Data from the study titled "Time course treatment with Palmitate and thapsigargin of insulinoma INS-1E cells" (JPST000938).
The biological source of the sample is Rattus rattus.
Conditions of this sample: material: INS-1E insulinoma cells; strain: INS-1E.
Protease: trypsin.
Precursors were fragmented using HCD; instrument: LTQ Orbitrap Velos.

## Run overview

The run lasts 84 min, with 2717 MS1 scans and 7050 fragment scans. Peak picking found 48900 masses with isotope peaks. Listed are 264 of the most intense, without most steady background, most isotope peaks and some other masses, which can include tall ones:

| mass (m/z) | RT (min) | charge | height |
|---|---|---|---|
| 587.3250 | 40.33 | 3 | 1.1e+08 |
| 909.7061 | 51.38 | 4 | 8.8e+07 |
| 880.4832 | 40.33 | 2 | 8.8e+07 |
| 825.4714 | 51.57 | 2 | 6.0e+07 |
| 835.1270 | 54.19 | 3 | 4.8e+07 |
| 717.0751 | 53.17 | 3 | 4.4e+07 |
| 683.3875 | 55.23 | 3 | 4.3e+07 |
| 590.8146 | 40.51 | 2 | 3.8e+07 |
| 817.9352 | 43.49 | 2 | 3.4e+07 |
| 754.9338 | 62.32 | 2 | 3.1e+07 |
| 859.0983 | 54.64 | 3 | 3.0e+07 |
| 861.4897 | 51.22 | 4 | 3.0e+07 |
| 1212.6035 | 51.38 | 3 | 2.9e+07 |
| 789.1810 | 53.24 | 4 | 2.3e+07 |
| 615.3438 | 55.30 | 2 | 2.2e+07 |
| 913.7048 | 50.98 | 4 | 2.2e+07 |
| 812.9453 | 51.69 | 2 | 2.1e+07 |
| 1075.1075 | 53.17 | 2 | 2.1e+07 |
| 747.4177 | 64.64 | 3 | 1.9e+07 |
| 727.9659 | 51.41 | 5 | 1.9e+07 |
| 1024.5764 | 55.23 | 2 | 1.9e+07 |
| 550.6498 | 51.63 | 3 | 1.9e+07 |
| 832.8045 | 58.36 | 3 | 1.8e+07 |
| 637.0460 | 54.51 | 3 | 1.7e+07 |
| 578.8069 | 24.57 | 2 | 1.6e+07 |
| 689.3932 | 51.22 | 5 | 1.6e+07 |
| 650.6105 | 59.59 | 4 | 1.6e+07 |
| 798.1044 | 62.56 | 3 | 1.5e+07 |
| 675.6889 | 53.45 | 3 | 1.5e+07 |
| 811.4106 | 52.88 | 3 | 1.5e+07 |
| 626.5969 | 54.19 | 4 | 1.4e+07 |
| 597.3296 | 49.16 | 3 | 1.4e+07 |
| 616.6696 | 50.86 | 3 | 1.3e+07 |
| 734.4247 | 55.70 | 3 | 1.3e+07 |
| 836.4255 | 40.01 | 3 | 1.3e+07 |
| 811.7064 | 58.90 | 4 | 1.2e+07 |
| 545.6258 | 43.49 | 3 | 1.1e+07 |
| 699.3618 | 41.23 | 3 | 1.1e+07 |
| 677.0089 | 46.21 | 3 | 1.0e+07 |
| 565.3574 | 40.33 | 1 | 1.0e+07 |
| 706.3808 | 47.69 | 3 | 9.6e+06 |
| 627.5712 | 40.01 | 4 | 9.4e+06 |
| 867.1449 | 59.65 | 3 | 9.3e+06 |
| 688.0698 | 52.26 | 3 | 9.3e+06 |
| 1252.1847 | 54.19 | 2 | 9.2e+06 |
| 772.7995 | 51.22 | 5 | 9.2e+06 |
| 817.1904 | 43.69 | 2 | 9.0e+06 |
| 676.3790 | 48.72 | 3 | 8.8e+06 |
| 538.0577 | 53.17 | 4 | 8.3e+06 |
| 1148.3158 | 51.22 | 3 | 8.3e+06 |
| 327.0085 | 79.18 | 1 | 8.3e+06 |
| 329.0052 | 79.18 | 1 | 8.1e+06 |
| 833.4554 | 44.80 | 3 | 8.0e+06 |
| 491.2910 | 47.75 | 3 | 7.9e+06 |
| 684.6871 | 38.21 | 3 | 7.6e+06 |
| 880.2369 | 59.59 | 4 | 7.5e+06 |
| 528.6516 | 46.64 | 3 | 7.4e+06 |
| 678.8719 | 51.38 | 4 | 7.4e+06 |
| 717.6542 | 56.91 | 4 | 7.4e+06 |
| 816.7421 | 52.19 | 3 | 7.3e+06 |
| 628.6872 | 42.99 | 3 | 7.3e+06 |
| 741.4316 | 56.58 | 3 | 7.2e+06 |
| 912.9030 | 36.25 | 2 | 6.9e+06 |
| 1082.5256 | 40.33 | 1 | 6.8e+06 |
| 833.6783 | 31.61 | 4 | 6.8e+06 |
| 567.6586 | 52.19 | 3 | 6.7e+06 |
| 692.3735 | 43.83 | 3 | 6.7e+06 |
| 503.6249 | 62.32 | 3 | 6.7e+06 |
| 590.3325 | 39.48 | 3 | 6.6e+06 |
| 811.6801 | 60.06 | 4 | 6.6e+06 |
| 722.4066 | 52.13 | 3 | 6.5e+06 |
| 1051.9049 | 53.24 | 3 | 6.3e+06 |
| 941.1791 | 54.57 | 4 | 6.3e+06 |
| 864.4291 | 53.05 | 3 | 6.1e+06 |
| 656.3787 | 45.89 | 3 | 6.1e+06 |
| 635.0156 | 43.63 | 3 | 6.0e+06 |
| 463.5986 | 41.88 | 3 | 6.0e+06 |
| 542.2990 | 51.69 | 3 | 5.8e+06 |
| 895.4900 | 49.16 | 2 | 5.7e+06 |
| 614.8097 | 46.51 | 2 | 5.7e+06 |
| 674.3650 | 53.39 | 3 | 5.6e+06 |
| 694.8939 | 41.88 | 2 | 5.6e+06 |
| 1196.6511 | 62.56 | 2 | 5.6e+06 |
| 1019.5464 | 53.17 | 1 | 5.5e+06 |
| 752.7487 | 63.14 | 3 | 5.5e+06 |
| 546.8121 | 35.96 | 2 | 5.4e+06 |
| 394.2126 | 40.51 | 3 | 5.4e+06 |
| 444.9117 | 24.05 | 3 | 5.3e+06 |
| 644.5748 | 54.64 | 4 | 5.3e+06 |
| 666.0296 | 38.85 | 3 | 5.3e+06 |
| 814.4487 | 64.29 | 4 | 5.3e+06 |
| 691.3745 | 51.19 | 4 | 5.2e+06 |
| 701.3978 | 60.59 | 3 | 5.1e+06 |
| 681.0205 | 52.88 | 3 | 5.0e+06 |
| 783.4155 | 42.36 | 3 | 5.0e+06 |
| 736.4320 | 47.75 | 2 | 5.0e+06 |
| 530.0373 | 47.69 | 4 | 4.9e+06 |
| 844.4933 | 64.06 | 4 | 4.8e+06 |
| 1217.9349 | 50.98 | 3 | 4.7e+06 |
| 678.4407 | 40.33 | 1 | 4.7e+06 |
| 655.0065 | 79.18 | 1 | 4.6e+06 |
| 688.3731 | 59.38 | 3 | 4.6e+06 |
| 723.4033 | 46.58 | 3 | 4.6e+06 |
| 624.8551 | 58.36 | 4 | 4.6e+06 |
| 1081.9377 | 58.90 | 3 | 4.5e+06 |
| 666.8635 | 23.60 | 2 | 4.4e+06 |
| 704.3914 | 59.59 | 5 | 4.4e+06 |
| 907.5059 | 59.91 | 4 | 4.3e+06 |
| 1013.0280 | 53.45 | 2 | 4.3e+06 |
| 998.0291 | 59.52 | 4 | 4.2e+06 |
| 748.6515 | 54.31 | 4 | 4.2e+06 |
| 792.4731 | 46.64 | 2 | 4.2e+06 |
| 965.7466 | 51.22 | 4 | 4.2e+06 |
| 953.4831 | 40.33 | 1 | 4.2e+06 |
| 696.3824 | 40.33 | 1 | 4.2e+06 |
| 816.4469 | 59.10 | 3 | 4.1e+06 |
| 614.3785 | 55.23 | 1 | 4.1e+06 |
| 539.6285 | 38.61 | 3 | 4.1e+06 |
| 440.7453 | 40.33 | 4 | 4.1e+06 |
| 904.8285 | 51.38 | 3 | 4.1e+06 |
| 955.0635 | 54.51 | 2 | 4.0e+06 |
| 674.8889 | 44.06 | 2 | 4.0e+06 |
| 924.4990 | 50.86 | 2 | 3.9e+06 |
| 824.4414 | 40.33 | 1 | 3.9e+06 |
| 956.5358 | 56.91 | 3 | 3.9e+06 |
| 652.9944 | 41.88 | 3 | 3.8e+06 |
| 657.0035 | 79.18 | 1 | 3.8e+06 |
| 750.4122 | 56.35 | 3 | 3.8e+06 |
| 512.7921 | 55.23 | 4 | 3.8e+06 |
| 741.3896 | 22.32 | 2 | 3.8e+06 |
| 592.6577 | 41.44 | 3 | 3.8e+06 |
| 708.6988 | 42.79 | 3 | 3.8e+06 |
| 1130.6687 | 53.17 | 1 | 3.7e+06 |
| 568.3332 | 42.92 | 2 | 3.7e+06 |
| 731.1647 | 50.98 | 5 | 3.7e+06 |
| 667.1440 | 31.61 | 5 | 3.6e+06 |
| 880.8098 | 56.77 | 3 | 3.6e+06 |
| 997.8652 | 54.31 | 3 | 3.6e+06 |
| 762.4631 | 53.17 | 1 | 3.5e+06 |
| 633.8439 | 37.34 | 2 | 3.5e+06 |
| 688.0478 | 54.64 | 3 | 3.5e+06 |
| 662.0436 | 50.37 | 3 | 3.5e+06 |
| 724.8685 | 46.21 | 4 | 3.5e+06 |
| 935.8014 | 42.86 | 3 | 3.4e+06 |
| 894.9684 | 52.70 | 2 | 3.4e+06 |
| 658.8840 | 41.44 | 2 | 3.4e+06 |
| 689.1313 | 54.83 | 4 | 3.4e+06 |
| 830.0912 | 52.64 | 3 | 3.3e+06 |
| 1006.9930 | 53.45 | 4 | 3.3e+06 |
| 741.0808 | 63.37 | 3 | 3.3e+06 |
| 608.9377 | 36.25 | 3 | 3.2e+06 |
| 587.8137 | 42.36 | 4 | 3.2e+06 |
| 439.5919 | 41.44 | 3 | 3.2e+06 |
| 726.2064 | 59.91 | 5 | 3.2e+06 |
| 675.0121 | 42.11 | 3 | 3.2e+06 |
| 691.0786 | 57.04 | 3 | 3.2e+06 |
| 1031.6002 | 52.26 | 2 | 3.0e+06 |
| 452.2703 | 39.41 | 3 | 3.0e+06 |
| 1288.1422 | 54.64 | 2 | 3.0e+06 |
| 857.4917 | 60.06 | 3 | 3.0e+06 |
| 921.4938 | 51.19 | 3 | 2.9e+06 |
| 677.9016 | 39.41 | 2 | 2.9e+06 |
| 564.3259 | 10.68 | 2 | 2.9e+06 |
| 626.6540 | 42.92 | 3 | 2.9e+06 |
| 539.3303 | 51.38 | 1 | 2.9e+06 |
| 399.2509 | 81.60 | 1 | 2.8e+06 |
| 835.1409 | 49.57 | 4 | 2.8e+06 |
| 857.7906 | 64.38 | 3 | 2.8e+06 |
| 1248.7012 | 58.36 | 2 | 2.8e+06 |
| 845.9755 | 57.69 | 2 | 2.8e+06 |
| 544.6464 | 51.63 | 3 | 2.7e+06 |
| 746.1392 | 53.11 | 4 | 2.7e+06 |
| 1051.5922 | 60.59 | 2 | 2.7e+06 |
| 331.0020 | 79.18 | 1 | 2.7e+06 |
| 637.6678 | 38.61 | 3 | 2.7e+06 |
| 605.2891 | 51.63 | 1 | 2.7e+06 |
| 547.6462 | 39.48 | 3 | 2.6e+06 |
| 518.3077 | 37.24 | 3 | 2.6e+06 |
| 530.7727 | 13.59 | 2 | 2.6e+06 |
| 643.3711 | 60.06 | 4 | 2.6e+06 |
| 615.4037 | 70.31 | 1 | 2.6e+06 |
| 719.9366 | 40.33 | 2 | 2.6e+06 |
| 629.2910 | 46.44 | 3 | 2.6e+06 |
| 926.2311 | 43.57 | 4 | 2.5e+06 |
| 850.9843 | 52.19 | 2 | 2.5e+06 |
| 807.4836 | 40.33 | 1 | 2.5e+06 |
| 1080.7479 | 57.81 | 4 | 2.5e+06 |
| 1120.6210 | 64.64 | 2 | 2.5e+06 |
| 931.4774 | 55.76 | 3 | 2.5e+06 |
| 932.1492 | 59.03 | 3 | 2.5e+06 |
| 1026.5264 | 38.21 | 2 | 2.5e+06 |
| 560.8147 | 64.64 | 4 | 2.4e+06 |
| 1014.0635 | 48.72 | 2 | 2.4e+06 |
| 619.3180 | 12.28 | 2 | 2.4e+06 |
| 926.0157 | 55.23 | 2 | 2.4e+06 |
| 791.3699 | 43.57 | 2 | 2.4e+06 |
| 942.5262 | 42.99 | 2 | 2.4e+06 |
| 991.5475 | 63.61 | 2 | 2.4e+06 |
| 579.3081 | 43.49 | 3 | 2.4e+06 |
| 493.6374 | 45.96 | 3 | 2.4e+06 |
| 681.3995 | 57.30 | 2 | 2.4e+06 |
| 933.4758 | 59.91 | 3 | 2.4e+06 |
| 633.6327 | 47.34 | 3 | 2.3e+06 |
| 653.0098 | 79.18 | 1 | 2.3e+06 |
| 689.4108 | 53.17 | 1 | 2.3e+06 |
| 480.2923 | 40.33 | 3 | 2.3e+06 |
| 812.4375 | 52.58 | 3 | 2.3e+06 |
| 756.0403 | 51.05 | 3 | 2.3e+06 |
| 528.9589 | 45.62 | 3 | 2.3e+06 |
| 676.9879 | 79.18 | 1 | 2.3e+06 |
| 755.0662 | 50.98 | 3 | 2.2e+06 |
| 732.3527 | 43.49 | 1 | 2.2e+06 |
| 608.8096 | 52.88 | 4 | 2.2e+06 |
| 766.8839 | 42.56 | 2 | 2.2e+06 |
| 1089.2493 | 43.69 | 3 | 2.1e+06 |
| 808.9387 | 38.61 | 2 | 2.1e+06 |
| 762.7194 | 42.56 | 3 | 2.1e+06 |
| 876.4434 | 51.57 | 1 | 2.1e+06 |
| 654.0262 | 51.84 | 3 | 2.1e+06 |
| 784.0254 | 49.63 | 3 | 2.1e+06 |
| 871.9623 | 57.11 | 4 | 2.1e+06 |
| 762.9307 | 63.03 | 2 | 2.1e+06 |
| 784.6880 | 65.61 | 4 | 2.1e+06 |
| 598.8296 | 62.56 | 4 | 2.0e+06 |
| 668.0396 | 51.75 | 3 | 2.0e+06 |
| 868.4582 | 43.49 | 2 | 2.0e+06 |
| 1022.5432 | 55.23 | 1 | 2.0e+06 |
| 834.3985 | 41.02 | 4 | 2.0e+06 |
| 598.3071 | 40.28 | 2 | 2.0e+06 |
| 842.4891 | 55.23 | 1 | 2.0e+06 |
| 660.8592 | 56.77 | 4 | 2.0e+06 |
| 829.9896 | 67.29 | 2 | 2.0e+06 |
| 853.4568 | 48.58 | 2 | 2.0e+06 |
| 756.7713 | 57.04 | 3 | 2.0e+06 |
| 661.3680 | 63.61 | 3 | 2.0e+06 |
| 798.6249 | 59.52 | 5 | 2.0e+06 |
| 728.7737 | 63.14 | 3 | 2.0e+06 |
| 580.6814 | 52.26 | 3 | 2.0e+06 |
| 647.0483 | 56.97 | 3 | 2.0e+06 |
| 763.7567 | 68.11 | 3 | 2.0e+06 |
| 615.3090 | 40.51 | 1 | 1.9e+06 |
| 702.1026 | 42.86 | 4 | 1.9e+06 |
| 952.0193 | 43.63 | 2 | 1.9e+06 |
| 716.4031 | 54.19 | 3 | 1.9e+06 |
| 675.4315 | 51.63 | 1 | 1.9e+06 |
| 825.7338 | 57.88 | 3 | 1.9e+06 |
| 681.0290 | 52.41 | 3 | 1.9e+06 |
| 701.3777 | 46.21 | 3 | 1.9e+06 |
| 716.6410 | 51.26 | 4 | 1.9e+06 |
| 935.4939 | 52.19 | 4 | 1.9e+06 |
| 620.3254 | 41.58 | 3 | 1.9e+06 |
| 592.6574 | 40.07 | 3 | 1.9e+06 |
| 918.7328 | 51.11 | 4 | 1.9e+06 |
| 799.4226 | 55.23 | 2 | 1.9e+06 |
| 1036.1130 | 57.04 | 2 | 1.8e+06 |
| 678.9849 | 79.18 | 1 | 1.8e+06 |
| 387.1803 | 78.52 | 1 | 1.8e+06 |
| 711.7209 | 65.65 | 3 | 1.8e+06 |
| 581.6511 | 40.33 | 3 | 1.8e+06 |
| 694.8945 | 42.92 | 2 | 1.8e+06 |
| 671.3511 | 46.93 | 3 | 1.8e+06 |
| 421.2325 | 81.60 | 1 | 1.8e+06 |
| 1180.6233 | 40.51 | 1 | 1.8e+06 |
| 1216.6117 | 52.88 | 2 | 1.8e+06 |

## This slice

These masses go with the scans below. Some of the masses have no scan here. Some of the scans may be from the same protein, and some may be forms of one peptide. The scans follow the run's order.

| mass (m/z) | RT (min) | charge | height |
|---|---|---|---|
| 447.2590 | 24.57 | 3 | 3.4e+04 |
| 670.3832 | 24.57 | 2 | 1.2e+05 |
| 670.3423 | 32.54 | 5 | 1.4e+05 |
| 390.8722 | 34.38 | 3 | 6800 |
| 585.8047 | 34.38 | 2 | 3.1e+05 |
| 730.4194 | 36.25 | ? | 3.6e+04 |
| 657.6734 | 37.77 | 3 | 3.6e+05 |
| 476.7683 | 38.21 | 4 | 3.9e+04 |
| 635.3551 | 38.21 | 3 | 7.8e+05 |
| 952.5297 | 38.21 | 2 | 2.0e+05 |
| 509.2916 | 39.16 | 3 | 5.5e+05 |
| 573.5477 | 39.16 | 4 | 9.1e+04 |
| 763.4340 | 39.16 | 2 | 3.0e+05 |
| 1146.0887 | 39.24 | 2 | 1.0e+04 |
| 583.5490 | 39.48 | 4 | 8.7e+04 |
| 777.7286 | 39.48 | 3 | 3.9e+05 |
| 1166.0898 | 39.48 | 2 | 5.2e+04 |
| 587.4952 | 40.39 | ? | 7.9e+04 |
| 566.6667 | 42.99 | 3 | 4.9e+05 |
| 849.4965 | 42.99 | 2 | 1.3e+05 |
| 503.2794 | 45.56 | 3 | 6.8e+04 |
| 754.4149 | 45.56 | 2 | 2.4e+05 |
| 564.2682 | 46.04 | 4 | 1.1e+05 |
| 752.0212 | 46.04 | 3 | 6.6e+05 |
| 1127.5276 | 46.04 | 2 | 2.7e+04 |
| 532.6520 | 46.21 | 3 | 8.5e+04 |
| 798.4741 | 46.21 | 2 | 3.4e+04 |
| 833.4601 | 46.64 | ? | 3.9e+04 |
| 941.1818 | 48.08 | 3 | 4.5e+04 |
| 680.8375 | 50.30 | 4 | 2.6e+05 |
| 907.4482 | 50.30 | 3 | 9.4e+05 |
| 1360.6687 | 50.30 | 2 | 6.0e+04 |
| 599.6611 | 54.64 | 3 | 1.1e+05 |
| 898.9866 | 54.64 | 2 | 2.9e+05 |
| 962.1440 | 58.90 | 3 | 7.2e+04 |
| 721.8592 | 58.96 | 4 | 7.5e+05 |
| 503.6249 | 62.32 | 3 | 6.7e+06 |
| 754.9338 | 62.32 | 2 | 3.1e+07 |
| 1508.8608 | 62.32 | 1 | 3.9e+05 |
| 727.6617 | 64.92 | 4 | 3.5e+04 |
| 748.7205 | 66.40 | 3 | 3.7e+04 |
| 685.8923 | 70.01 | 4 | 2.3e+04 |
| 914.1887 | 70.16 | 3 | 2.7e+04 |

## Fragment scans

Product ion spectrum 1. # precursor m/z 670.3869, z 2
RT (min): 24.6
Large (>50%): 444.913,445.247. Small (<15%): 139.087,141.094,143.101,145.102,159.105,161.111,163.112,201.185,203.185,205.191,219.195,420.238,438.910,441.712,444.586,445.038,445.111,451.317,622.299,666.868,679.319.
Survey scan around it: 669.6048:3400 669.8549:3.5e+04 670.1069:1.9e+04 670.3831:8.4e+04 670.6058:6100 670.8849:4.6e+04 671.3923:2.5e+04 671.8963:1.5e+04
Labelled peaks:
mz,ion
420.238,b1
622.299,b3
679.319,b4
Best match: (+304.21)-DSDGPK(+304.21)L
Estimated probability: 90%
From: Protein HTATIP2 (Htatip2, B0BNF8, Rattus norvegicus)

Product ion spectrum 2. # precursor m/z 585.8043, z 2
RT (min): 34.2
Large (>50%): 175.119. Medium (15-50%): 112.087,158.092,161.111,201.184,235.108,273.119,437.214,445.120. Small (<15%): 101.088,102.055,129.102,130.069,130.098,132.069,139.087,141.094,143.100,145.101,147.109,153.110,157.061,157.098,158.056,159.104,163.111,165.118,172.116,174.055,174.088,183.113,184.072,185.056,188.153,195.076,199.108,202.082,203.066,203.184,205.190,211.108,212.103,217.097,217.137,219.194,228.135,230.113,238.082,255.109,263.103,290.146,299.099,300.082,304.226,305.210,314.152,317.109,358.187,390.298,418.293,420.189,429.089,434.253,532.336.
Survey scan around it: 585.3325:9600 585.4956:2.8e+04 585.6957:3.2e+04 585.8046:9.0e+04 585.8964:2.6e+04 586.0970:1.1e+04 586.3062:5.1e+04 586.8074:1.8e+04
Labelled peaks:
mz,ion
175.119,y1
290.146,y2
437.214,y3
418.293,b1
532.336,b2
158.092,y1-NH3
273.119,y2-NH3
420.189,y3-NH3
390.298,a1
299.099,int. NSD-H2O
317.109,int. NSD
112.087,imm. R-NH3
305.210,whole tag
Best match: (+304.21)-LNSDFDR
Estimated probability: 99%
From: NADP-dependent malic enzyme (Me1, P13697, Rattus norvegicus)

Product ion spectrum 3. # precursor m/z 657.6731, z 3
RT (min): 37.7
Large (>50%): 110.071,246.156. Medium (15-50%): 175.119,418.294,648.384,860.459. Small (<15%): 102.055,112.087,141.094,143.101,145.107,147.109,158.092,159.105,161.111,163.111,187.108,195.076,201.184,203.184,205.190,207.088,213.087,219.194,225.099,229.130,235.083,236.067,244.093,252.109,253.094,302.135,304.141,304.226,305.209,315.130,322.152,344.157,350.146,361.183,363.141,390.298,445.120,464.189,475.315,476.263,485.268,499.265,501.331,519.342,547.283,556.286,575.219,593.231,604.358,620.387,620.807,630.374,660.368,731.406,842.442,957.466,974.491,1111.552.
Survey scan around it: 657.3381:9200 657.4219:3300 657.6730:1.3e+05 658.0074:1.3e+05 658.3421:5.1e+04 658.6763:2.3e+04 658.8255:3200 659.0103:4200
Labelled peaks:
mz,ion
175.119,y1
246.156,y2
361.183,y3
547.283,y5
660.368,y6
731.406,y7
974.491,y9
418.294,b1
519.342,b2
648.384,b3
860.459,b5
499.265,b6^2+
1111.552,b7
556.286,b7^2+
620.807,b8^2+
158.092,y1-NH3
229.130,y2-NH3
344.157,y3-NH3
957.466,y9-NH3
501.331,b2-H2O
630.374,b3-H2O
842.442,b5-H2O
390.298,a1
620.387,a3
187.108,int. SV
213.087,int. PD
225.099,int. DH-CO
244.093,int. NE
252.109,int. HN
253.094,int. DH
302.135,int. SVD
315.130,int. NEA
350.146,int. PDH
464.189,int. PDHN
593.231,int. PDHNE
102.055,imm. E
110.071,imm. H
112.087,imm. R-NH3
305.209,whole tag
Best match: (+304.21)-LTEPDHNEALSVDAR
Estimated probability: 99%
From: DNA topoisomerase (Top3b, D4A9Z2, Rattus norvegicus)

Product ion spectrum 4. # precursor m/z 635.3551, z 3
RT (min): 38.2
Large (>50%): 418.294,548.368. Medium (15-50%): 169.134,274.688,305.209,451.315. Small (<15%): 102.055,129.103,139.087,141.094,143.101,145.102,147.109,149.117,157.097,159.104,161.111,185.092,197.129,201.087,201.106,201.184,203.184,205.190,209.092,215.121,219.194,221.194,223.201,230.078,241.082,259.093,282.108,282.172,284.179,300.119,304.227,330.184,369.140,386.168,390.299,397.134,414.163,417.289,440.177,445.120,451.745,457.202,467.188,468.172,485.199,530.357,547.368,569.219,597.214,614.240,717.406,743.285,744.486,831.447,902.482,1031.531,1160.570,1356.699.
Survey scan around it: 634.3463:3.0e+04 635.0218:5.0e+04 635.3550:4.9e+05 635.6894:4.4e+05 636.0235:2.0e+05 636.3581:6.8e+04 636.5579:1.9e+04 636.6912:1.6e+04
Labelled peaks:
mz,ion
451.315,y1
548.368,y2
274.688,y2^2+
744.486,y4
418.294,b1
717.406,b4
831.447,b5
902.482,b6
1031.531,b7
1160.570,b8
1356.699,b10
530.357,y2-H2O
390.299,a1
157.097,int. PS-CO
169.134,int. PV-CO
185.092,int. PS
197.129,int. PV
201.087,int. AE
230.078,int. DN
241.082,int. EE-H2O
259.093,int. EE
282.108,int. PSD-H2O
300.119,int. PSD
414.163,int. PSDN
485.199,int. PSDNA
614.240,int. PSDNAE
102.055,imm. E
305.209,whole tag
Best match: (+304.21)-IPSDNAEEPVPK(+304.21)
Estimated probability: 99%
From: Activity-dependent neuroprotector homeobox protein (Adnp, Q9JKL8, Rattus norvegicus)

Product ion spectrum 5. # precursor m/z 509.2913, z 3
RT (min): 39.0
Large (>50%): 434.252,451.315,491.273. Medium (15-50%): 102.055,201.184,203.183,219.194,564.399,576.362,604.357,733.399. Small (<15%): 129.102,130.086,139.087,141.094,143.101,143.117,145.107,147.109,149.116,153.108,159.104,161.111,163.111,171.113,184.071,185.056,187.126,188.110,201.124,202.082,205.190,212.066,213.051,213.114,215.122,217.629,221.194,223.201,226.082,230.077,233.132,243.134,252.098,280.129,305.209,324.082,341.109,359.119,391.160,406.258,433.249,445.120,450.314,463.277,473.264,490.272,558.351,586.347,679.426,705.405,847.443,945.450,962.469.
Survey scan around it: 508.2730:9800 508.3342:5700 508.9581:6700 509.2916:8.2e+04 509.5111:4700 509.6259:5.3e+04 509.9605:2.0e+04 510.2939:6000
Labelled peaks:
mz,ion
451.315,y1
564.399,y2
679.426,y3
434.252,b1
491.273,b2
604.357,b3
733.399,b4
847.443,b5
962.469,b6
473.264,b2-H2O
586.347,b3-H2O
406.258,a1
463.277,a2
576.362,a3
705.405,a4
143.117,int. GL-CO
171.113,int. GL
202.082,int. ND-CO
230.077,int. ND
243.134,int. LE
341.109,int. END-H2O
359.119,int. END
102.055,imm. E
305.209,whole tag
Best match: (+304.21)-EGLENDLK(+304.21)
Estimated probability: 99%
From: Programmed cell death 6-interacting protein (Pdcd6ip, Q9QZA2, Rattus norvegicus)

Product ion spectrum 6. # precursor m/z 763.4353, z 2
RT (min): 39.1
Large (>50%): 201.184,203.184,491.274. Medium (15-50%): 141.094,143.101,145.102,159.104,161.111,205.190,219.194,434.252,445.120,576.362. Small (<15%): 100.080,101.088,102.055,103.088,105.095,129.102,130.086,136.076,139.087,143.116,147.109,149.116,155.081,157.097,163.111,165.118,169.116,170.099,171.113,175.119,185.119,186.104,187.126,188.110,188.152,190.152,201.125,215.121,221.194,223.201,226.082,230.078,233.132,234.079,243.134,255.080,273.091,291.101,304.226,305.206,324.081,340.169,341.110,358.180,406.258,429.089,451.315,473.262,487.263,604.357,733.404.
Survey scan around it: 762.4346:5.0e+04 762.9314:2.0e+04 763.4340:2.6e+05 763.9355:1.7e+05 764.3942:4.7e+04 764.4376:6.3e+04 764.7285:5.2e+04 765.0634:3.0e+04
The same neutral mass as scan 5, in a different charge state and at about the same time. Shared peaks include that scan's b1, b2, b3, b4 and y1.
Labelled peaks:
mz,ion
451.315,y1
434.252,b1
491.274,b2
604.357,b3
733.404,b4
473.262,b2-H2O
406.258,a1
576.362,a3
102.055,imm. E
305.206,whole tag
Best match: (+304.21)-EGLENDLK(+304.21)
Estimated probability: 99%
From: Programmed cell death 6-interacting protein (Pdcd6ip, Q9QZA2, Rattus norvegicus)

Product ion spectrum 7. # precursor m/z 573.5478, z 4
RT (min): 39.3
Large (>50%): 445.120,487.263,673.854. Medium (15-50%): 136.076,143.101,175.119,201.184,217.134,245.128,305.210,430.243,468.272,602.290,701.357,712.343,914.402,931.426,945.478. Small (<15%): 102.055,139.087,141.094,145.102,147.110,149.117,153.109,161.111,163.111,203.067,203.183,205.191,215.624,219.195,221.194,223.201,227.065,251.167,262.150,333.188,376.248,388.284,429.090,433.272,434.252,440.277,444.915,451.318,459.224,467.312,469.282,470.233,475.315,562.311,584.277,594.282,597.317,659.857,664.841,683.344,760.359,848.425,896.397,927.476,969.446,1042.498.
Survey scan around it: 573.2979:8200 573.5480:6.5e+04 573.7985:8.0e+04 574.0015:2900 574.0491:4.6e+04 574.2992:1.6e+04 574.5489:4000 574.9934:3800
Labelled peaks:
mz,ion
175.119,y1
262.150,y2
333.188,y3
430.243,y4
215.624,y4^2+
487.263,y5
602.290,y6
701.357,y7
848.425,y8
945.478,y9
468.272,b1
597.317,b2
712.343,b3
914.402,b5
673.854,b6^2+
470.233,y5-NH3
584.277,y6-H2O
683.344,y7-H2O
896.397,b5-H2O
440.277,a1
203.067,int. DS
217.134,int. PF-CO
245.128,int. PF
459.224,int. PFVD
102.055,imm. E
136.076,imm. Y
305.210,whole tag
469.282,b1 13C
Best match: (+304.21)-YEDSDK(+304.21)PFVDGPASR
Estimated probability: 99%
From: Pre-mRNA cleavage complex 2 protein Pcf11 (Pcf11, A0A8I6GJT1, Rattus norvegicus)

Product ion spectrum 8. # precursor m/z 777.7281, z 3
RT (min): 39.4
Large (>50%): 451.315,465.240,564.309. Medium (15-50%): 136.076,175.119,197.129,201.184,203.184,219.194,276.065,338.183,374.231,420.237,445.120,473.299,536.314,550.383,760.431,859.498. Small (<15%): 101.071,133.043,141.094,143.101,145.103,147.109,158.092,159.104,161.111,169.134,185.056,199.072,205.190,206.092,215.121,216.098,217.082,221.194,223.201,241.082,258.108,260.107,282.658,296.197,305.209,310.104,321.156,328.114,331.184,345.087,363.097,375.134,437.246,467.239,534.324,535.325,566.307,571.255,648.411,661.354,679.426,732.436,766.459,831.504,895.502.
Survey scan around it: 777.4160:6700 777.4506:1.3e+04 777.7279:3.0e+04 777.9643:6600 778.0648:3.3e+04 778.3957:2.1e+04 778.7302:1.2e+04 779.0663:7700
Labelled peaks:
mz,ion
451.315,y1
550.383,y2
679.426,y3
766.459,y4
895.502,y5
465.240,b1
564.309,b2
661.354,b3
760.431,b4
859.498,b5
437.246,a1
536.314,a2
732.436,a4
831.504,a5
169.134,int. VP-CO
197.129,int. VP
199.072,int. ES-H2O
216.098,int. SQ
217.082,int. ES
258.108,int. QE
260.107,int. VC(+57.02)
276.065,int. C(+57.02)D
296.197,int. VPV
345.087,int. C(+57.02)DS-H2O
363.097,int. C(+57.02)DS
375.134,int. VC(+57.02)D
571.255,int. PVVC(+57.02)D
101.071,imm. Q
133.043,imm. C(cam)
305.209,whole tag
Best match: (+304.21)-C(+57.02)VPVVC(+57.02)DSSQESEVK(+304.21)
Estimated probability: 99%
From: Dehydrogenase/reductase SDR family member 1 (Dhrs1, F7F1T8, Rattus norvegicus)

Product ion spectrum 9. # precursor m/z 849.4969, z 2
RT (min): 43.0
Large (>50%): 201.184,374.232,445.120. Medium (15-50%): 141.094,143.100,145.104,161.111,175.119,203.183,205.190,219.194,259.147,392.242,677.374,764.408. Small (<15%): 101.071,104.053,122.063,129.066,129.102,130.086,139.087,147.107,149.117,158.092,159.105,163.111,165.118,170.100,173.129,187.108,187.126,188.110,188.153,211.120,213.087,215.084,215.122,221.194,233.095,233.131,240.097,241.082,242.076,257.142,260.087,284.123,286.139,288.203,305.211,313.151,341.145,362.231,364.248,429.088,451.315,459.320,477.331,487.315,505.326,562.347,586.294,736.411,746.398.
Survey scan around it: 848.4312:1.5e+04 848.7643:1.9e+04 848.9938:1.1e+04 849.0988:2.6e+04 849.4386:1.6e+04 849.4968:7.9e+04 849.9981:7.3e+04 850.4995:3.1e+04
Labelled peaks:
mz,ion
451.315,y1
392.242,b1
505.326,b2
562.347,b3
677.374,b4
764.408,b5
487.315,b2-H2O
746.398,b5-H2O
364.248,a1
477.331,a2
736.411,a5
305.211,whole tag
Best match: (+304.21)-SIGDSVVIGDK(+304.21)
Estimated probability: 99%
From: Inositol 1,4,5-trisphosphate-gated calcium channel ITPR1 (Itpr1, P29994, Rattus norvegicus)

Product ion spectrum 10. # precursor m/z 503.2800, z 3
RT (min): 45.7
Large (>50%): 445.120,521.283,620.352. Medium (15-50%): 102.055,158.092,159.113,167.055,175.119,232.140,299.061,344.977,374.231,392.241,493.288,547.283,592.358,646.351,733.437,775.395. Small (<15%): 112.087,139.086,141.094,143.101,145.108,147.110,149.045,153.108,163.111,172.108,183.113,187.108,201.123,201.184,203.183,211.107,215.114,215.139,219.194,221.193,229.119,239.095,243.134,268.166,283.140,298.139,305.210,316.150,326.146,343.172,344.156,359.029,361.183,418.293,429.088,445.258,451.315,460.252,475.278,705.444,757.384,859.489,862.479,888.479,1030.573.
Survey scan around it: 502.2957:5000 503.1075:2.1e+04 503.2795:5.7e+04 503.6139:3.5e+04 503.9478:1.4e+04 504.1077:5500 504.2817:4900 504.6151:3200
Labelled peaks:
mz,ion
175.119,y1
232.140,y2
361.183,y3
460.252,y4
547.283,y5
646.351,y6
775.395,y7
888.479,y8
392.241,b1
521.283,b2
620.352,b3
733.437,b4
862.479,b5
158.092,y1-NH3
215.114,y2-NH3
343.172,y3-H2O
344.156,y3-NH3
757.384,y7-H2O
1030.573,b7-H2O
493.288,a2
592.358,a3
705.444,a4
159.113,int. VS-CO
187.108,int. VS
201.123,int. EV-CO
211.107,int. EV-H2O
215.139,int. LE-CO
229.119,int. EV
243.134,int. LE
298.139,int. EVS-H2O
316.150,int. EVS
102.055,imm. E
112.087,imm. R-NH3
305.210,whole tag
Best match: (+304.21)-SEVLEVSVEGR
Estimated probability: 99%
From: Autophagy-related protein 101 (Atg101, Q6AY69, Rattus norvegicus)

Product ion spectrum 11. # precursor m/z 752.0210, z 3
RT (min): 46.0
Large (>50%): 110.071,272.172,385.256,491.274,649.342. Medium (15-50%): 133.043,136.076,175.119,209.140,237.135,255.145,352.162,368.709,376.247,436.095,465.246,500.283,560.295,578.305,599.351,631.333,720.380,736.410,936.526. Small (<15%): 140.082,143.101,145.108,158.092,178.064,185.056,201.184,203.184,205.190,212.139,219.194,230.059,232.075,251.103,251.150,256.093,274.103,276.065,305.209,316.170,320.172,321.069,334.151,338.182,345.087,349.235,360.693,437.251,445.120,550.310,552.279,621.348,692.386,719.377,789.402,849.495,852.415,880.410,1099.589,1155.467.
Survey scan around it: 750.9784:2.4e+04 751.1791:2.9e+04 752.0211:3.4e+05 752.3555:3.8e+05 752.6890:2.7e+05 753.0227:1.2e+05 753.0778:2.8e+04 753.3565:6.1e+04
Labelled peaks:
mz,ion
175.119,y1
272.172,y2
385.256,y3
500.283,y4
599.351,y5
736.410,y6
368.709,y6^2+
849.495,y7
936.526,y8
1099.589,y9
376.247,b1
491.274,b2
578.305,b3
649.342,b4
720.380,b5
880.410,b6
1155.467,b8
158.092,y1-NH3
255.145,y2-NH3
719.377,y6-NH3
560.295,b3-H2O
631.333,b4-H2O
621.348,a4
692.386,a5
852.415,a6
209.140,int. HV-CO
232.075,int. AC(+57.02)
237.135,int. HV
251.103,int. YS
251.150,int. LH
256.093,int. DSA-H2O
274.103,int. DSA
276.065,int. C(+57.02)D
320.172,int. SLH-H2O
321.069,int. C(+57.02)C(+57.02)
338.182,int. SLH
352.162,int. HVD
436.095,int. C(+57.02)C(+57.02)D
437.251,int. SLHV
465.246,int. LHVD
110.071,imm. H
133.043,imm. C(cam)
136.076,imm. Y
305.209,whole tag
Best match: (+304.21)-ADSAAC(+57.02)C(+57.02)DYSLHVDIPR
Estimated probability: 99%
From: Dihydropyrimidinase-related protein 4 (Dpysl4, Q62951, Rattus norvegicus)

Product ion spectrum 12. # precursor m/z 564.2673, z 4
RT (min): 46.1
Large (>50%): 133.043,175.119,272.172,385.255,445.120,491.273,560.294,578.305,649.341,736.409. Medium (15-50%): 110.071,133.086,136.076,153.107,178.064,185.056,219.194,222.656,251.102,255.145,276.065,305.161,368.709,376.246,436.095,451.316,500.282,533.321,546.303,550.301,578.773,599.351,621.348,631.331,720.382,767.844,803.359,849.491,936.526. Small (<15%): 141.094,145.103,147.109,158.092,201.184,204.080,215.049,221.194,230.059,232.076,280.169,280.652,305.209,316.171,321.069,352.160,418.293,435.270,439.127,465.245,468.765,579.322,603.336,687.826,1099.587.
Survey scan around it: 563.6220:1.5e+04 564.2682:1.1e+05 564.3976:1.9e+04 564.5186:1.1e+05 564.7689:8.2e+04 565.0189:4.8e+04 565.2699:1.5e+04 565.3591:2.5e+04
Same neutral mass as scan 11, in a different charge state and at about the same time. Recurring here: scan 11's y3, y4, y5, y6, y6^2+, y7, y8 and y9.
Labelled peaks:
mz,ion
175.119,y1
272.172,y2
385.255,y3
500.282,y4
599.351,y5
736.409,y6
368.709,y6^2+
849.491,y7
936.526,y8
468.765,y8^2+
1099.587,y9
550.301,y9^2+
687.826,y11^2+
767.844,y12^2+
803.359,y13^2+
376.246,b1
491.273,b2
578.305,b3
649.341,b4
720.382,b5
158.092,y1-NH3
255.145,y2-NH3
560.294,b3-H2O
631.331,b4-H2O
621.348,a4
204.080,int. AC(+57.02)-CO
232.076,int. AC(+57.02)
251.102,int. YS
276.065,int. C(+57.02)D
321.069,int. C(+57.02)C(+57.02)
352.160,int. HVD
436.095,int. C(+57.02)C(+57.02)D
439.127,int. C(+57.02)DY
465.245,int. LHVD
110.071,imm. H
133.043,imm. C(cam)
136.076,imm. Y
305.209,whole tag
Best match: (+304.21)-ADSAAC(+57.02)C(+57.02)DYSLHVDIPR
Estimated probability: 99%
From: Dihydropyrimidinase-related protein 4 (Dpysl4, Q62951, Rattus norvegicus)

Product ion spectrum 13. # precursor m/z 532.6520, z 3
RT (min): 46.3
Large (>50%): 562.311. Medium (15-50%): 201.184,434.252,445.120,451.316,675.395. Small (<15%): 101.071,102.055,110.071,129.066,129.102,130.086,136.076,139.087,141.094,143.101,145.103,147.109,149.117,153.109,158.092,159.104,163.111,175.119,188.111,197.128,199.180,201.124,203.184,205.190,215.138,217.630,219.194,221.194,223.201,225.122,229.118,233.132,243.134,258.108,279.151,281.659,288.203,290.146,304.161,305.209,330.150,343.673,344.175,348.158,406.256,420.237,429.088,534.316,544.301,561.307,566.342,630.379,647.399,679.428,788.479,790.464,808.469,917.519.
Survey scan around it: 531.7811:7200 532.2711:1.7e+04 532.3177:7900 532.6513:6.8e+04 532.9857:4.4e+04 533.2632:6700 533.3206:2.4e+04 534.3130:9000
Labelled peaks:
mz,ion
451.316,y1
566.342,y2
679.428,y3
808.469,y4
434.252,b1
562.311,b2
675.395,b3
788.479,b4
917.519,b5
790.464,y4-H2O
544.301,b2-H2O
406.256,a1
534.316,a2
647.399,a3
201.124,int. LD-CO
215.138,int. IE-CO
225.122,int. IE-H2O
229.118,int. LD
243.134,int. IE
101.071,imm. Q
102.055,imm. E
305.209,whole tag
Best match: (+304.21)-EQIIELDK(+304.21)
Estimated probability: 99%
From: Dystonin (Dst, A0A8I5ZQD4, Rattus norvegicus)

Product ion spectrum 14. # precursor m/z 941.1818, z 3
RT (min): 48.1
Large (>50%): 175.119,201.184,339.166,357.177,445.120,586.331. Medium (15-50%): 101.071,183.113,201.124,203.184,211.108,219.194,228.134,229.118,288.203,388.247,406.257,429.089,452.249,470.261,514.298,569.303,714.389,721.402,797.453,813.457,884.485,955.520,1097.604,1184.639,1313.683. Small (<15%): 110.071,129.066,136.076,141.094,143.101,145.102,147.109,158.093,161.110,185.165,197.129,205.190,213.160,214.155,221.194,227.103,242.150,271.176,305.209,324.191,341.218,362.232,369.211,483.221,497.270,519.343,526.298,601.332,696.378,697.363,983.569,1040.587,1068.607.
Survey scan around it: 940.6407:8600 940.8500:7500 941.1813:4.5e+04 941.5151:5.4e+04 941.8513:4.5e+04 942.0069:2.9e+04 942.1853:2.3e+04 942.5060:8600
Labelled peaks:
mz,ion
175.119,y1
288.203,y2
514.298,y4
601.332,y5
797.453,y7
884.485,y8
955.520,y9
1068.607,y10
406.257,b1
519.343,b2
721.402,b4
158.093,y1-NH3
271.176,y2-NH3
497.270,y4-NH3
526.298,y10-NH3^2+
369.211,int. LASP
101.071,imm. Q
305.209,whole tag
Best match: (+304.21)-TLSDVEDQK(+304.21)ELASPVSPELR
Estimated probability: 99%
From: E3 ubiquitin-protein ligase UBR4 (Ubr4, Q2TL32, Rattus norvegicus)

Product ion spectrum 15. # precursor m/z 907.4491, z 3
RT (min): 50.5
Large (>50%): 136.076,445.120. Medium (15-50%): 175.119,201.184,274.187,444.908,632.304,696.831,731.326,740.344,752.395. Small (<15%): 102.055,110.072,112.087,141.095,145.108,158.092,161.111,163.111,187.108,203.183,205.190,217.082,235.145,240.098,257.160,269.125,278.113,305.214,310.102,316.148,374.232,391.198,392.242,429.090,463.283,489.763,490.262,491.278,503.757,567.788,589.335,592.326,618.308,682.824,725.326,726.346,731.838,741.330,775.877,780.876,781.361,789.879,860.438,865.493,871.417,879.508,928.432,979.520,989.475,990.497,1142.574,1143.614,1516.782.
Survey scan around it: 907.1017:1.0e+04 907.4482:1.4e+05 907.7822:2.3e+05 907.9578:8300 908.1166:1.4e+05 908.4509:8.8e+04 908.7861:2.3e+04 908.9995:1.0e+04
Labelled peaks:
mz,ion
175.119,y1
274.187,y2
490.262,y4
589.335,y5
752.395,y6
979.520,y8
1142.574,y9
392.242,b1
463.283,b2
592.326,b3
503.757,b6^2+
567.788,b7^2+
632.304,b8^2+
696.831,b9^2+
740.344,b10^2+
789.879,b11^2+
871.417,b12^2+
928.432,b13^2+
158.092,y1-NH3
257.160,y2-NH3
860.438,b5-NH3
989.475,b6-NH3
731.838,b10-NH3^2+
780.876,b11-H2O^2+
781.361,b11-NH3^2+
187.108,int. SV
217.082,int. ES
278.113,int. YN
316.148,int. ESV
391.198,int. YNL
102.055,imm. E
112.087,imm. R-NH3
136.076,imm. Y
305.214,whole tag
Best match: (+304.21)-SAEREEQEESVYNLYVSEVR
Estimated probability: 99%
From: Dystonin (Dst, A0A8I5ZQD4, Rattus norvegicus)

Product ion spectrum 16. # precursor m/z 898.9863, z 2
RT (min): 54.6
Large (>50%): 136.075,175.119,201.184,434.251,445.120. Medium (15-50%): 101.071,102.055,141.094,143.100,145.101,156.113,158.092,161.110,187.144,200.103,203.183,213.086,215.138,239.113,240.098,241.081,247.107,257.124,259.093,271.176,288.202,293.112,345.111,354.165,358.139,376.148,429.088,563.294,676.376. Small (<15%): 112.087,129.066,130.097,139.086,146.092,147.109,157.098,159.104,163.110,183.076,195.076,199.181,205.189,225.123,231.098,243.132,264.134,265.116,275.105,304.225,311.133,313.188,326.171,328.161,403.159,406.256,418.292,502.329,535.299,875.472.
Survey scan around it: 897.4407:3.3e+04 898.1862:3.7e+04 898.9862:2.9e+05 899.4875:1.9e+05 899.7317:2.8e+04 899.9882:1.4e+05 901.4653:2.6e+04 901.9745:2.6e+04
Labelled peaks:
mz,ion
175.119,y1
288.202,y2
502.329,y4
434.251,b1
563.294,b2
676.376,b3
875.472,b5
158.092,y1-NH3
271.176,y2-NH3
406.256,a1
535.299,a2
313.188,int. LAQ
328.161,int. AQQ
101.071,imm. Q
102.055,imm. E
112.087,imm. R-NH3
136.075,imm. Y
Best match: (+304.21)-EELAQQYETILR
Estimated probability: 99%
From: Synaptic vesicle glycoprotein 2A (Sv2a, Q02563, Rattus norvegicus)

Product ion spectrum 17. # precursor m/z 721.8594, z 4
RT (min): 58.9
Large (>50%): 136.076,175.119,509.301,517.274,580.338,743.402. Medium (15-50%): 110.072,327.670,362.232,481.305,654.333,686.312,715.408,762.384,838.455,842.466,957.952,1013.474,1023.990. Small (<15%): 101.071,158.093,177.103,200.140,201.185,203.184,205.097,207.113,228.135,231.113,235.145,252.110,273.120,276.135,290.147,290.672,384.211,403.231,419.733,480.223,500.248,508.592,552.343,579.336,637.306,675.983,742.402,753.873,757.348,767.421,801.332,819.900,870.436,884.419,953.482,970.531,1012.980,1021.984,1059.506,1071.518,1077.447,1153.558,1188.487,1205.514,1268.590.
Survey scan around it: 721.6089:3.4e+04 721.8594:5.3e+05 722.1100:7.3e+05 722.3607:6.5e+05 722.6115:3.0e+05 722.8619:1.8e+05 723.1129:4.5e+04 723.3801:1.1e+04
Labelled peaks:
mz,ion
175.119,y1
290.147,y2
403.231,y3
517.274,y4
654.333,y5
327.670,y5^2+
767.421,y6
384.211,y6^2+
838.455,y7
419.733,y7^2+
953.482,y8
1153.558,y10
1268.590,y11
762.384,y13^2+
508.592,y13^3+
819.900,y14^2+
884.419,y15^2+
957.952,y16^2+
1021.984,y17^2+
1071.518,y18^2+
362.232,b1
509.301,b2
580.338,b3
743.402,b4
842.466,b5
970.531,b6
1023.990,b15^2+
1059.506,b16^2+
158.093,y1-NH3
273.120,y2-NH3
500.248,y4-NH3
637.306,y5-NH3
753.873,y13-NH3^2+
1012.980,y17-H2O^2+
1013.474,y17-NH3^2+
481.305,a2
552.343,a3
715.408,a4
200.140,int. VQ-CO
228.135,int. VQ
252.110,int. HN
276.135,int. QF
480.223,int. HNLD
101.071,imm. Q
110.072,imm. H
136.076,imm. Y
Best match: (+304.21)-GFAYVQFEDVRDAEDALHNLDR
Estimated probability: 99%
From: Serine and arginine rich splicing factor 10 (Srsf10, A0A8I6A795, Rattus norvegicus)

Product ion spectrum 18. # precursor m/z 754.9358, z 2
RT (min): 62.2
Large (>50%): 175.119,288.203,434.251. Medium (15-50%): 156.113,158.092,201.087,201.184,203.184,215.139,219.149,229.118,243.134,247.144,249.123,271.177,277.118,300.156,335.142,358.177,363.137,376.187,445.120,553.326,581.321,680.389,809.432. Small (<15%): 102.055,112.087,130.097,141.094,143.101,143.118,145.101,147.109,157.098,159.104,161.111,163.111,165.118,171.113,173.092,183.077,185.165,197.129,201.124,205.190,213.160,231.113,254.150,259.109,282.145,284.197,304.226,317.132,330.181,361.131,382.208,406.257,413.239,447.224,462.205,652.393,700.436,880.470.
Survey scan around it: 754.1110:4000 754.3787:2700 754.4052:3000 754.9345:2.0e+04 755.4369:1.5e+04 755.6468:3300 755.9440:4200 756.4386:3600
Labelled peaks:
mz,ion
175.119,y1
288.203,y2
700.436,y6
434.251,b1
581.321,b2
680.389,b3
809.432,b4
880.470,b5
158.092,y1-NH3
271.177,y2-NH3
406.257,a1
553.326,a2
652.393,a3
282.145,int. VEA-H2O
284.197,int. AVL
300.156,int. VEA
358.177,int. FVE-H2O
376.187,int. FVE
413.239,int. EAVL
447.224,int. FVEA
102.055,imm. E
112.087,imm. R-NH3
Best match: (+304.21)-EFVEAVLELR
Estimated probability: 99%
From: Core histone macro-H2A.1 (Macroh2a1, Q02874, Rattus norvegicus)

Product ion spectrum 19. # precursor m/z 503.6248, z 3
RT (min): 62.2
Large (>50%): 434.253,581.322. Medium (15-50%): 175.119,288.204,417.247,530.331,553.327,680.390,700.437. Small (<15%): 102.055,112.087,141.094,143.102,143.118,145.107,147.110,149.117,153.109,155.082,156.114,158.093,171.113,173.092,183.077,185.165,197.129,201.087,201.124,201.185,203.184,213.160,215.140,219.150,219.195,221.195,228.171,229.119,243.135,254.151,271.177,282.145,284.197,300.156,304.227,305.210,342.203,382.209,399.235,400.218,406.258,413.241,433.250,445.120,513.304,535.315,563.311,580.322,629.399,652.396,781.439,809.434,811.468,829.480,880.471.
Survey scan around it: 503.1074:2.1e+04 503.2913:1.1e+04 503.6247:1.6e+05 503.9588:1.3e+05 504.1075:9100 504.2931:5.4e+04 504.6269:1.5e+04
The same neutral mass as scan 18, in a different charge state and at about the same time. The peaks in common include scan 18's b1, b2, b3, b4, b5, y1, y2 and y6.
Labelled peaks:
mz,ion
175.119,y1
288.204,y2
417.247,y3
530.331,y4
629.399,y5
700.437,y6
829.480,y7
434.253,b1
581.322,b2
680.390,b3
809.434,b4
880.471,b5
158.093,y1-NH3
271.177,y2-NH3
399.235,y3-H2O
400.218,y3-NH3
513.304,y4-NH3
811.468,y7-H2O
563.311,b2-H2O
406.258,a1
553.327,a2
652.396,a3
781.439,a4
143.118,int. AV-CO
171.113,int. AV
173.092,int. EA-CO
183.077,int. EA-H2O
185.165,int. VL-CO
201.087,int. EA
201.124,int. VE-CO
213.160,int. VL
215.140,int. LE-CO
229.119,int. VE
243.135,int. LE
282.145,int. VEA-H2O
284.197,int. AVL
300.156,int. VEA
342.203,int. VLE
413.241,int. EAVL
102.055,imm. E
112.087,imm. R-NH3
305.210,whole tag
Best match: (+304.21)-EFVEAVLELR
Estimated probability: 99%
From: Core histone macro-H2A.1 (Macroh2a1, Q02874, Rattus norvegicus)

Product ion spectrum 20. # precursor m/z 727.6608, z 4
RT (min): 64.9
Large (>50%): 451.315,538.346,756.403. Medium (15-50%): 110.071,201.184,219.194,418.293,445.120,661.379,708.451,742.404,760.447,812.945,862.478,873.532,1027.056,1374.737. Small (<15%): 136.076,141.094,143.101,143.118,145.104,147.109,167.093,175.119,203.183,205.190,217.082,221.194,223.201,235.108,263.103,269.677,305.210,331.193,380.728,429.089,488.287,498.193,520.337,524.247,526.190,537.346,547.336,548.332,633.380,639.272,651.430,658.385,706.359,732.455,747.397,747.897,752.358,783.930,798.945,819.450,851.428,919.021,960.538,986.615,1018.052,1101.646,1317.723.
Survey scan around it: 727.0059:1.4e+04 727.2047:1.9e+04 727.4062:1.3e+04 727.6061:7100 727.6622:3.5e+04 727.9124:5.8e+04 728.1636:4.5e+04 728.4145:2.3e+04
Labelled peaks:
mz,ion
451.315,y1
538.346,y2
269.677,y2^2+
651.430,y3
708.451,y4
1018.052,y16^2+
418.293,b1
547.336,b2
661.379,b3
760.447,b4
873.532,b5
986.615,b6
1101.646,b7
1317.723,b9
1374.737,b10
756.403,b11^2+
812.945,b12^2+
862.478,b13^2+
919.021,b14^2+
1027.056,b16^2+
520.337,y2-H2O
747.397,b11-H2O^2+
747.897,b11-NH3^2+
960.538,b15-H2O^2+
633.380,a3
732.455,a4
217.082,int. SE
235.108,int. DF-CO
263.103,int. DF
110.071,imm. H
305.210,whole tag
548.332,b2 13C
Best match: (+304.21)-LENVLLDSEGHIVLTDFGLSK(+304.21)
Estimated probability: 99%
From: Ribosomal protein S6 kinase (Rps6ka4, D3ZSB7, Rattus norvegicus)

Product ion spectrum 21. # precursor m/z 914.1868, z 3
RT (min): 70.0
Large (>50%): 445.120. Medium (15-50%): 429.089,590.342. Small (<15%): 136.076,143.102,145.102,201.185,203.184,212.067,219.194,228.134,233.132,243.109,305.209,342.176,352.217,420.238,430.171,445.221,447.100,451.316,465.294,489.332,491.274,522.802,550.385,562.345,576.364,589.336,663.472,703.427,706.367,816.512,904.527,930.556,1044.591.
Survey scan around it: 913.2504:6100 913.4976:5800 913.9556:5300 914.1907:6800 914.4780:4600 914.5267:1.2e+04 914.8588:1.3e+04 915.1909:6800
Labelled peaks:
mz,ion
451.316,y1
550.385,y2
663.472,y3
420.238,b1
491.274,b2
590.342,b3
703.427,b4
816.512,b5
930.556,b6
1044.591,b7
562.345,a3
342.176,int. LNN
305.209,whole tag
Best match: (+304.21)-DAVLLNNIVQNFGM(+15.99)LDLVK(+304.21)
Estimated probability: 99%
From: Glucocorticoid modulatory element-binding protein 2 (Gmeb2, O88873, Rattus norvegicus)

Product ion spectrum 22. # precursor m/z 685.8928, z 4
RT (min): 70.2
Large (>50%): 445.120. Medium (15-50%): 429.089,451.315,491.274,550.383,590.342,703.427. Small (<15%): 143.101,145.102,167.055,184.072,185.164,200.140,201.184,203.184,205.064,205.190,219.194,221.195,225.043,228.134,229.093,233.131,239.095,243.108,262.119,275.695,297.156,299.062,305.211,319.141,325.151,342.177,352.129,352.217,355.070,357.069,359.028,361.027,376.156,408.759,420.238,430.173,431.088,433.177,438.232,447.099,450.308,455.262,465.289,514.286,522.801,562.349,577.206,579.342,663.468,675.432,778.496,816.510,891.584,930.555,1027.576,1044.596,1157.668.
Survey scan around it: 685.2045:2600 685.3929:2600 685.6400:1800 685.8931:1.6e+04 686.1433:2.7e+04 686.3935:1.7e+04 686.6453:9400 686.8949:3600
The same neutral mass as scan 21, at another charge and at about the same time. Recurring here: that scan's b3, b4, b5, b6, b7, y1, y2 and y3.
Labelled peaks:
mz,ion
451.315,y1
550.383,y2
275.695,y2^2+
663.468,y3
778.496,y4
891.584,y5
420.238,b1
491.274,b2
590.342,b3
703.427,b4
816.510,b5
930.555,b6
1044.596,b7
1157.668,b8
1027.576,b7-NH3
562.349,a3
675.432,a4
200.140,int. LN-CO
205.064,int. GM(+15.99)
228.134,int. LN
229.093,int. NN
243.108,int. QN
262.119,int. NF
319.141,int. NFG
342.177,int. LNN
352.129,int. FGM(+15.99)
376.156,int. M(+15.99)LD
433.177,int. GM(+15.99)LD
455.262,int. LLNN
305.211,whole tag
Best match: (+304.21)-DAVLLNNIVQNFGM(+15.99)LDLVK(+304.21)
Estimated probability: 99%
From: Glucocorticoid modulatory element-binding protein 2 (Gmeb2, O88873, Rattus norvegicus)

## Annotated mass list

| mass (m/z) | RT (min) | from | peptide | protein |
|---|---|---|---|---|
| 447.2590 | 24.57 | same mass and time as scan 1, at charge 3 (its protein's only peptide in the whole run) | (+304.21)-DSDGPK(+304.21)L | Htatip2 (rests on one peptide) |
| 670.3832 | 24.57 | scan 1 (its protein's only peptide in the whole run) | (+304.21)-DSDGPK(+304.21)L | Htatip2 (rests on one peptide) |
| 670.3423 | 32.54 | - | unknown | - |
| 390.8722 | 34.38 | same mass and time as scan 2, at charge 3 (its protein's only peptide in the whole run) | (+304.21)-LNSDFDR | Me1 (rests on one peptide) |
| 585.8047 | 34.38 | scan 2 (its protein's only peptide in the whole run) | (+304.21)-LNSDFDR | Me1 (rests on one peptide) |
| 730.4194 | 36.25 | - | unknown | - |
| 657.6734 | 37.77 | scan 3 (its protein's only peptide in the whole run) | (+304.21)-LTEPDHNEALSVDAR | Top3b (rests on one peptide) |
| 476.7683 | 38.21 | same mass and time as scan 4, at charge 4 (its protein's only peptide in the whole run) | (+304.21)-IPSDNAEEPVPK(+304.21) | Adnp (rests on one peptide) |
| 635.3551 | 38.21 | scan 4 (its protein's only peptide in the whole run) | (+304.21)-IPSDNAEEPVPK(+304.21) | Adnp (rests on one peptide) |
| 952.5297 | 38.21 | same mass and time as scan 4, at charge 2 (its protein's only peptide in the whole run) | (+304.21)-IPSDNAEEPVPK(+304.21) | Adnp (rests on one peptide) |
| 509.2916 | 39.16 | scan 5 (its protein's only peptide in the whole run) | (+304.21)-EGLENDLK(+304.21) | Pdcd6ip (rests on one peptide) |
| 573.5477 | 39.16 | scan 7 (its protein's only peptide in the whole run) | (+304.21)-YEDSDK(+304.21)PFVDGPASR | Pcf11 (rests on one peptide) |
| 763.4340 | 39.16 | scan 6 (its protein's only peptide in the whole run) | (+304.21)-EGLENDLK(+304.21) | Pdcd6ip (rests on one peptide) |
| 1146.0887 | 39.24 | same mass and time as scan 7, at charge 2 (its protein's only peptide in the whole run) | (+304.21)-YEDSDK(+304.21)PFVDGPASR | Pcf11 (rests on one peptide) |
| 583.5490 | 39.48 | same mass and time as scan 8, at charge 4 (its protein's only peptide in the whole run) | (+304.21)-C(+57.02)VPVVC(+57.02)DSSQESEVK(+304.21) | Dhrs1 (rests on one peptide) |
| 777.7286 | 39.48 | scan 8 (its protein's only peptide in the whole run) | (+304.21)-C(+57.02)VPVVC(+57.02)DSSQESEVK(+304.21) | Dhrs1 (rests on one peptide) |
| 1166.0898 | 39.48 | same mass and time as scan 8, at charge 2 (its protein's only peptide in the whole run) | (+304.21)-C(+57.02)VPVVC(+57.02)DSSQESEVK(+304.21) | Dhrs1 (rests on one peptide) |
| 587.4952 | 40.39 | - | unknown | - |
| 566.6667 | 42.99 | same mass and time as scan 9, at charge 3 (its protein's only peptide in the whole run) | (+304.21)-SIGDSVVIGDK(+304.21) | Itpr1 (rests on one peptide) |
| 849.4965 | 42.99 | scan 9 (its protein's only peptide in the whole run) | (+304.21)-SIGDSVVIGDK(+304.21) | Itpr1 (rests on one peptide) |
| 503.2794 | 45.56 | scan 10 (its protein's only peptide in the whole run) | (+304.21)-SEVLEVSVEGR | Atg101 (rests on one peptide) |
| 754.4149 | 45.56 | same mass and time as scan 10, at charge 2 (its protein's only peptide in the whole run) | (+304.21)-SEVLEVSVEGR | Atg101 (rests on one peptide) |
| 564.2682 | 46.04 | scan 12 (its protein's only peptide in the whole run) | (+304.21)-ADSAAC(+57.02)C(+57.02)DYSLHVDIPR | Dpysl4 (rests on one peptide) |
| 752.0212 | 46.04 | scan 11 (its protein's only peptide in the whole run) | (+304.21)-ADSAAC(+57.02)C(+57.02)DYSLHVDIPR | Dpysl4 (rests on one peptide) |
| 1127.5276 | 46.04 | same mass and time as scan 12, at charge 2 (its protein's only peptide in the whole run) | (+304.21)-ADSAAC(+57.02)C(+57.02)DYSLHVDIPR | Dpysl4 (rests on one peptide) |
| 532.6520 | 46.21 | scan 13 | (+304.21)-EQIIELDK(+304.21) | Dst |
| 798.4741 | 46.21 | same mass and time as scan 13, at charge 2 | (+304.21)-EQIIELDK(+304.21) | Dst |
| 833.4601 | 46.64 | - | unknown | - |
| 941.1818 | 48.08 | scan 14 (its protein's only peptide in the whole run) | (+304.21)-TLSDVEDQK(+304.21)ELASPVSPELR | Ubr4 (rests on one peptide) |
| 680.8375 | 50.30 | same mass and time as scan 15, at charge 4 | (+304.21)-SAEREEQEESVYNLYVSEVR | Dst |
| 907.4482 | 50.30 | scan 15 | (+304.21)-SAEREEQEESVYNLYVSEVR | Dst |
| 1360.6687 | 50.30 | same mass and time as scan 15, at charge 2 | (+304.21)-SAEREEQEESVYNLYVSEVR | Dst |
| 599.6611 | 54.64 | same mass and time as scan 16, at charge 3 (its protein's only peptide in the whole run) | (+304.21)-EELAQQYETILR | Sv2a (rests on one peptide) |
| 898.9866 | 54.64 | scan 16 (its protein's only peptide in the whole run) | (+304.21)-EELAQQYETILR | Sv2a (rests on one peptide) |
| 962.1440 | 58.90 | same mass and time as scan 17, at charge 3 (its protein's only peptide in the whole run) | (+304.21)-GFAYVQFEDVRDAEDALHNLDR | Srsf10 (rests on one peptide) |
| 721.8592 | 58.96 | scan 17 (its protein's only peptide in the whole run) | (+304.21)-GFAYVQFEDVRDAEDALHNLDR | Srsf10 (rests on one peptide) |
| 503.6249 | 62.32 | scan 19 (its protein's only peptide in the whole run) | (+304.21)-EFVEAVLELR | Macroh2a1 (rests on one peptide) |
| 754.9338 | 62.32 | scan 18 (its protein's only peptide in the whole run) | (+304.21)-EFVEAVLELR | Macroh2a1 (rests on one peptide) |
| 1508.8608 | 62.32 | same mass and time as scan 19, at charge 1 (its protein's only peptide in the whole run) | (+304.21)-EFVEAVLELR | Macroh2a1 (rests on one peptide) |
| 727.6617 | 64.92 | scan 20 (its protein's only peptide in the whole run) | (+304.21)-LENVLLDSEGHIVLTDFGLSK(+304.21) | Rps6ka4 (rests on one peptide) |
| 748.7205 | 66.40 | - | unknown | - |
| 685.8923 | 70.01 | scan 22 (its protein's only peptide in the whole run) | (+304.21)-DAVLLNNIVQNFGM(+15.99)LDLVK(+304.21) | Gmeb2 (rests on one peptide) |
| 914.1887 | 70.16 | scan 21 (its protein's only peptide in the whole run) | (+304.21)-DAVLLNNIVQNFGM(+15.99)LDLVK(+304.21) | Gmeb2 (rests on one peptide) |

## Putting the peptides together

- Scans 13 and 15: 2 peptides of Dystonin (Dst, A0A8I5ZQD4, Rattus norvegicus). These scans cover residues 1231-1250 and 6743-6750 of its 7701 residues.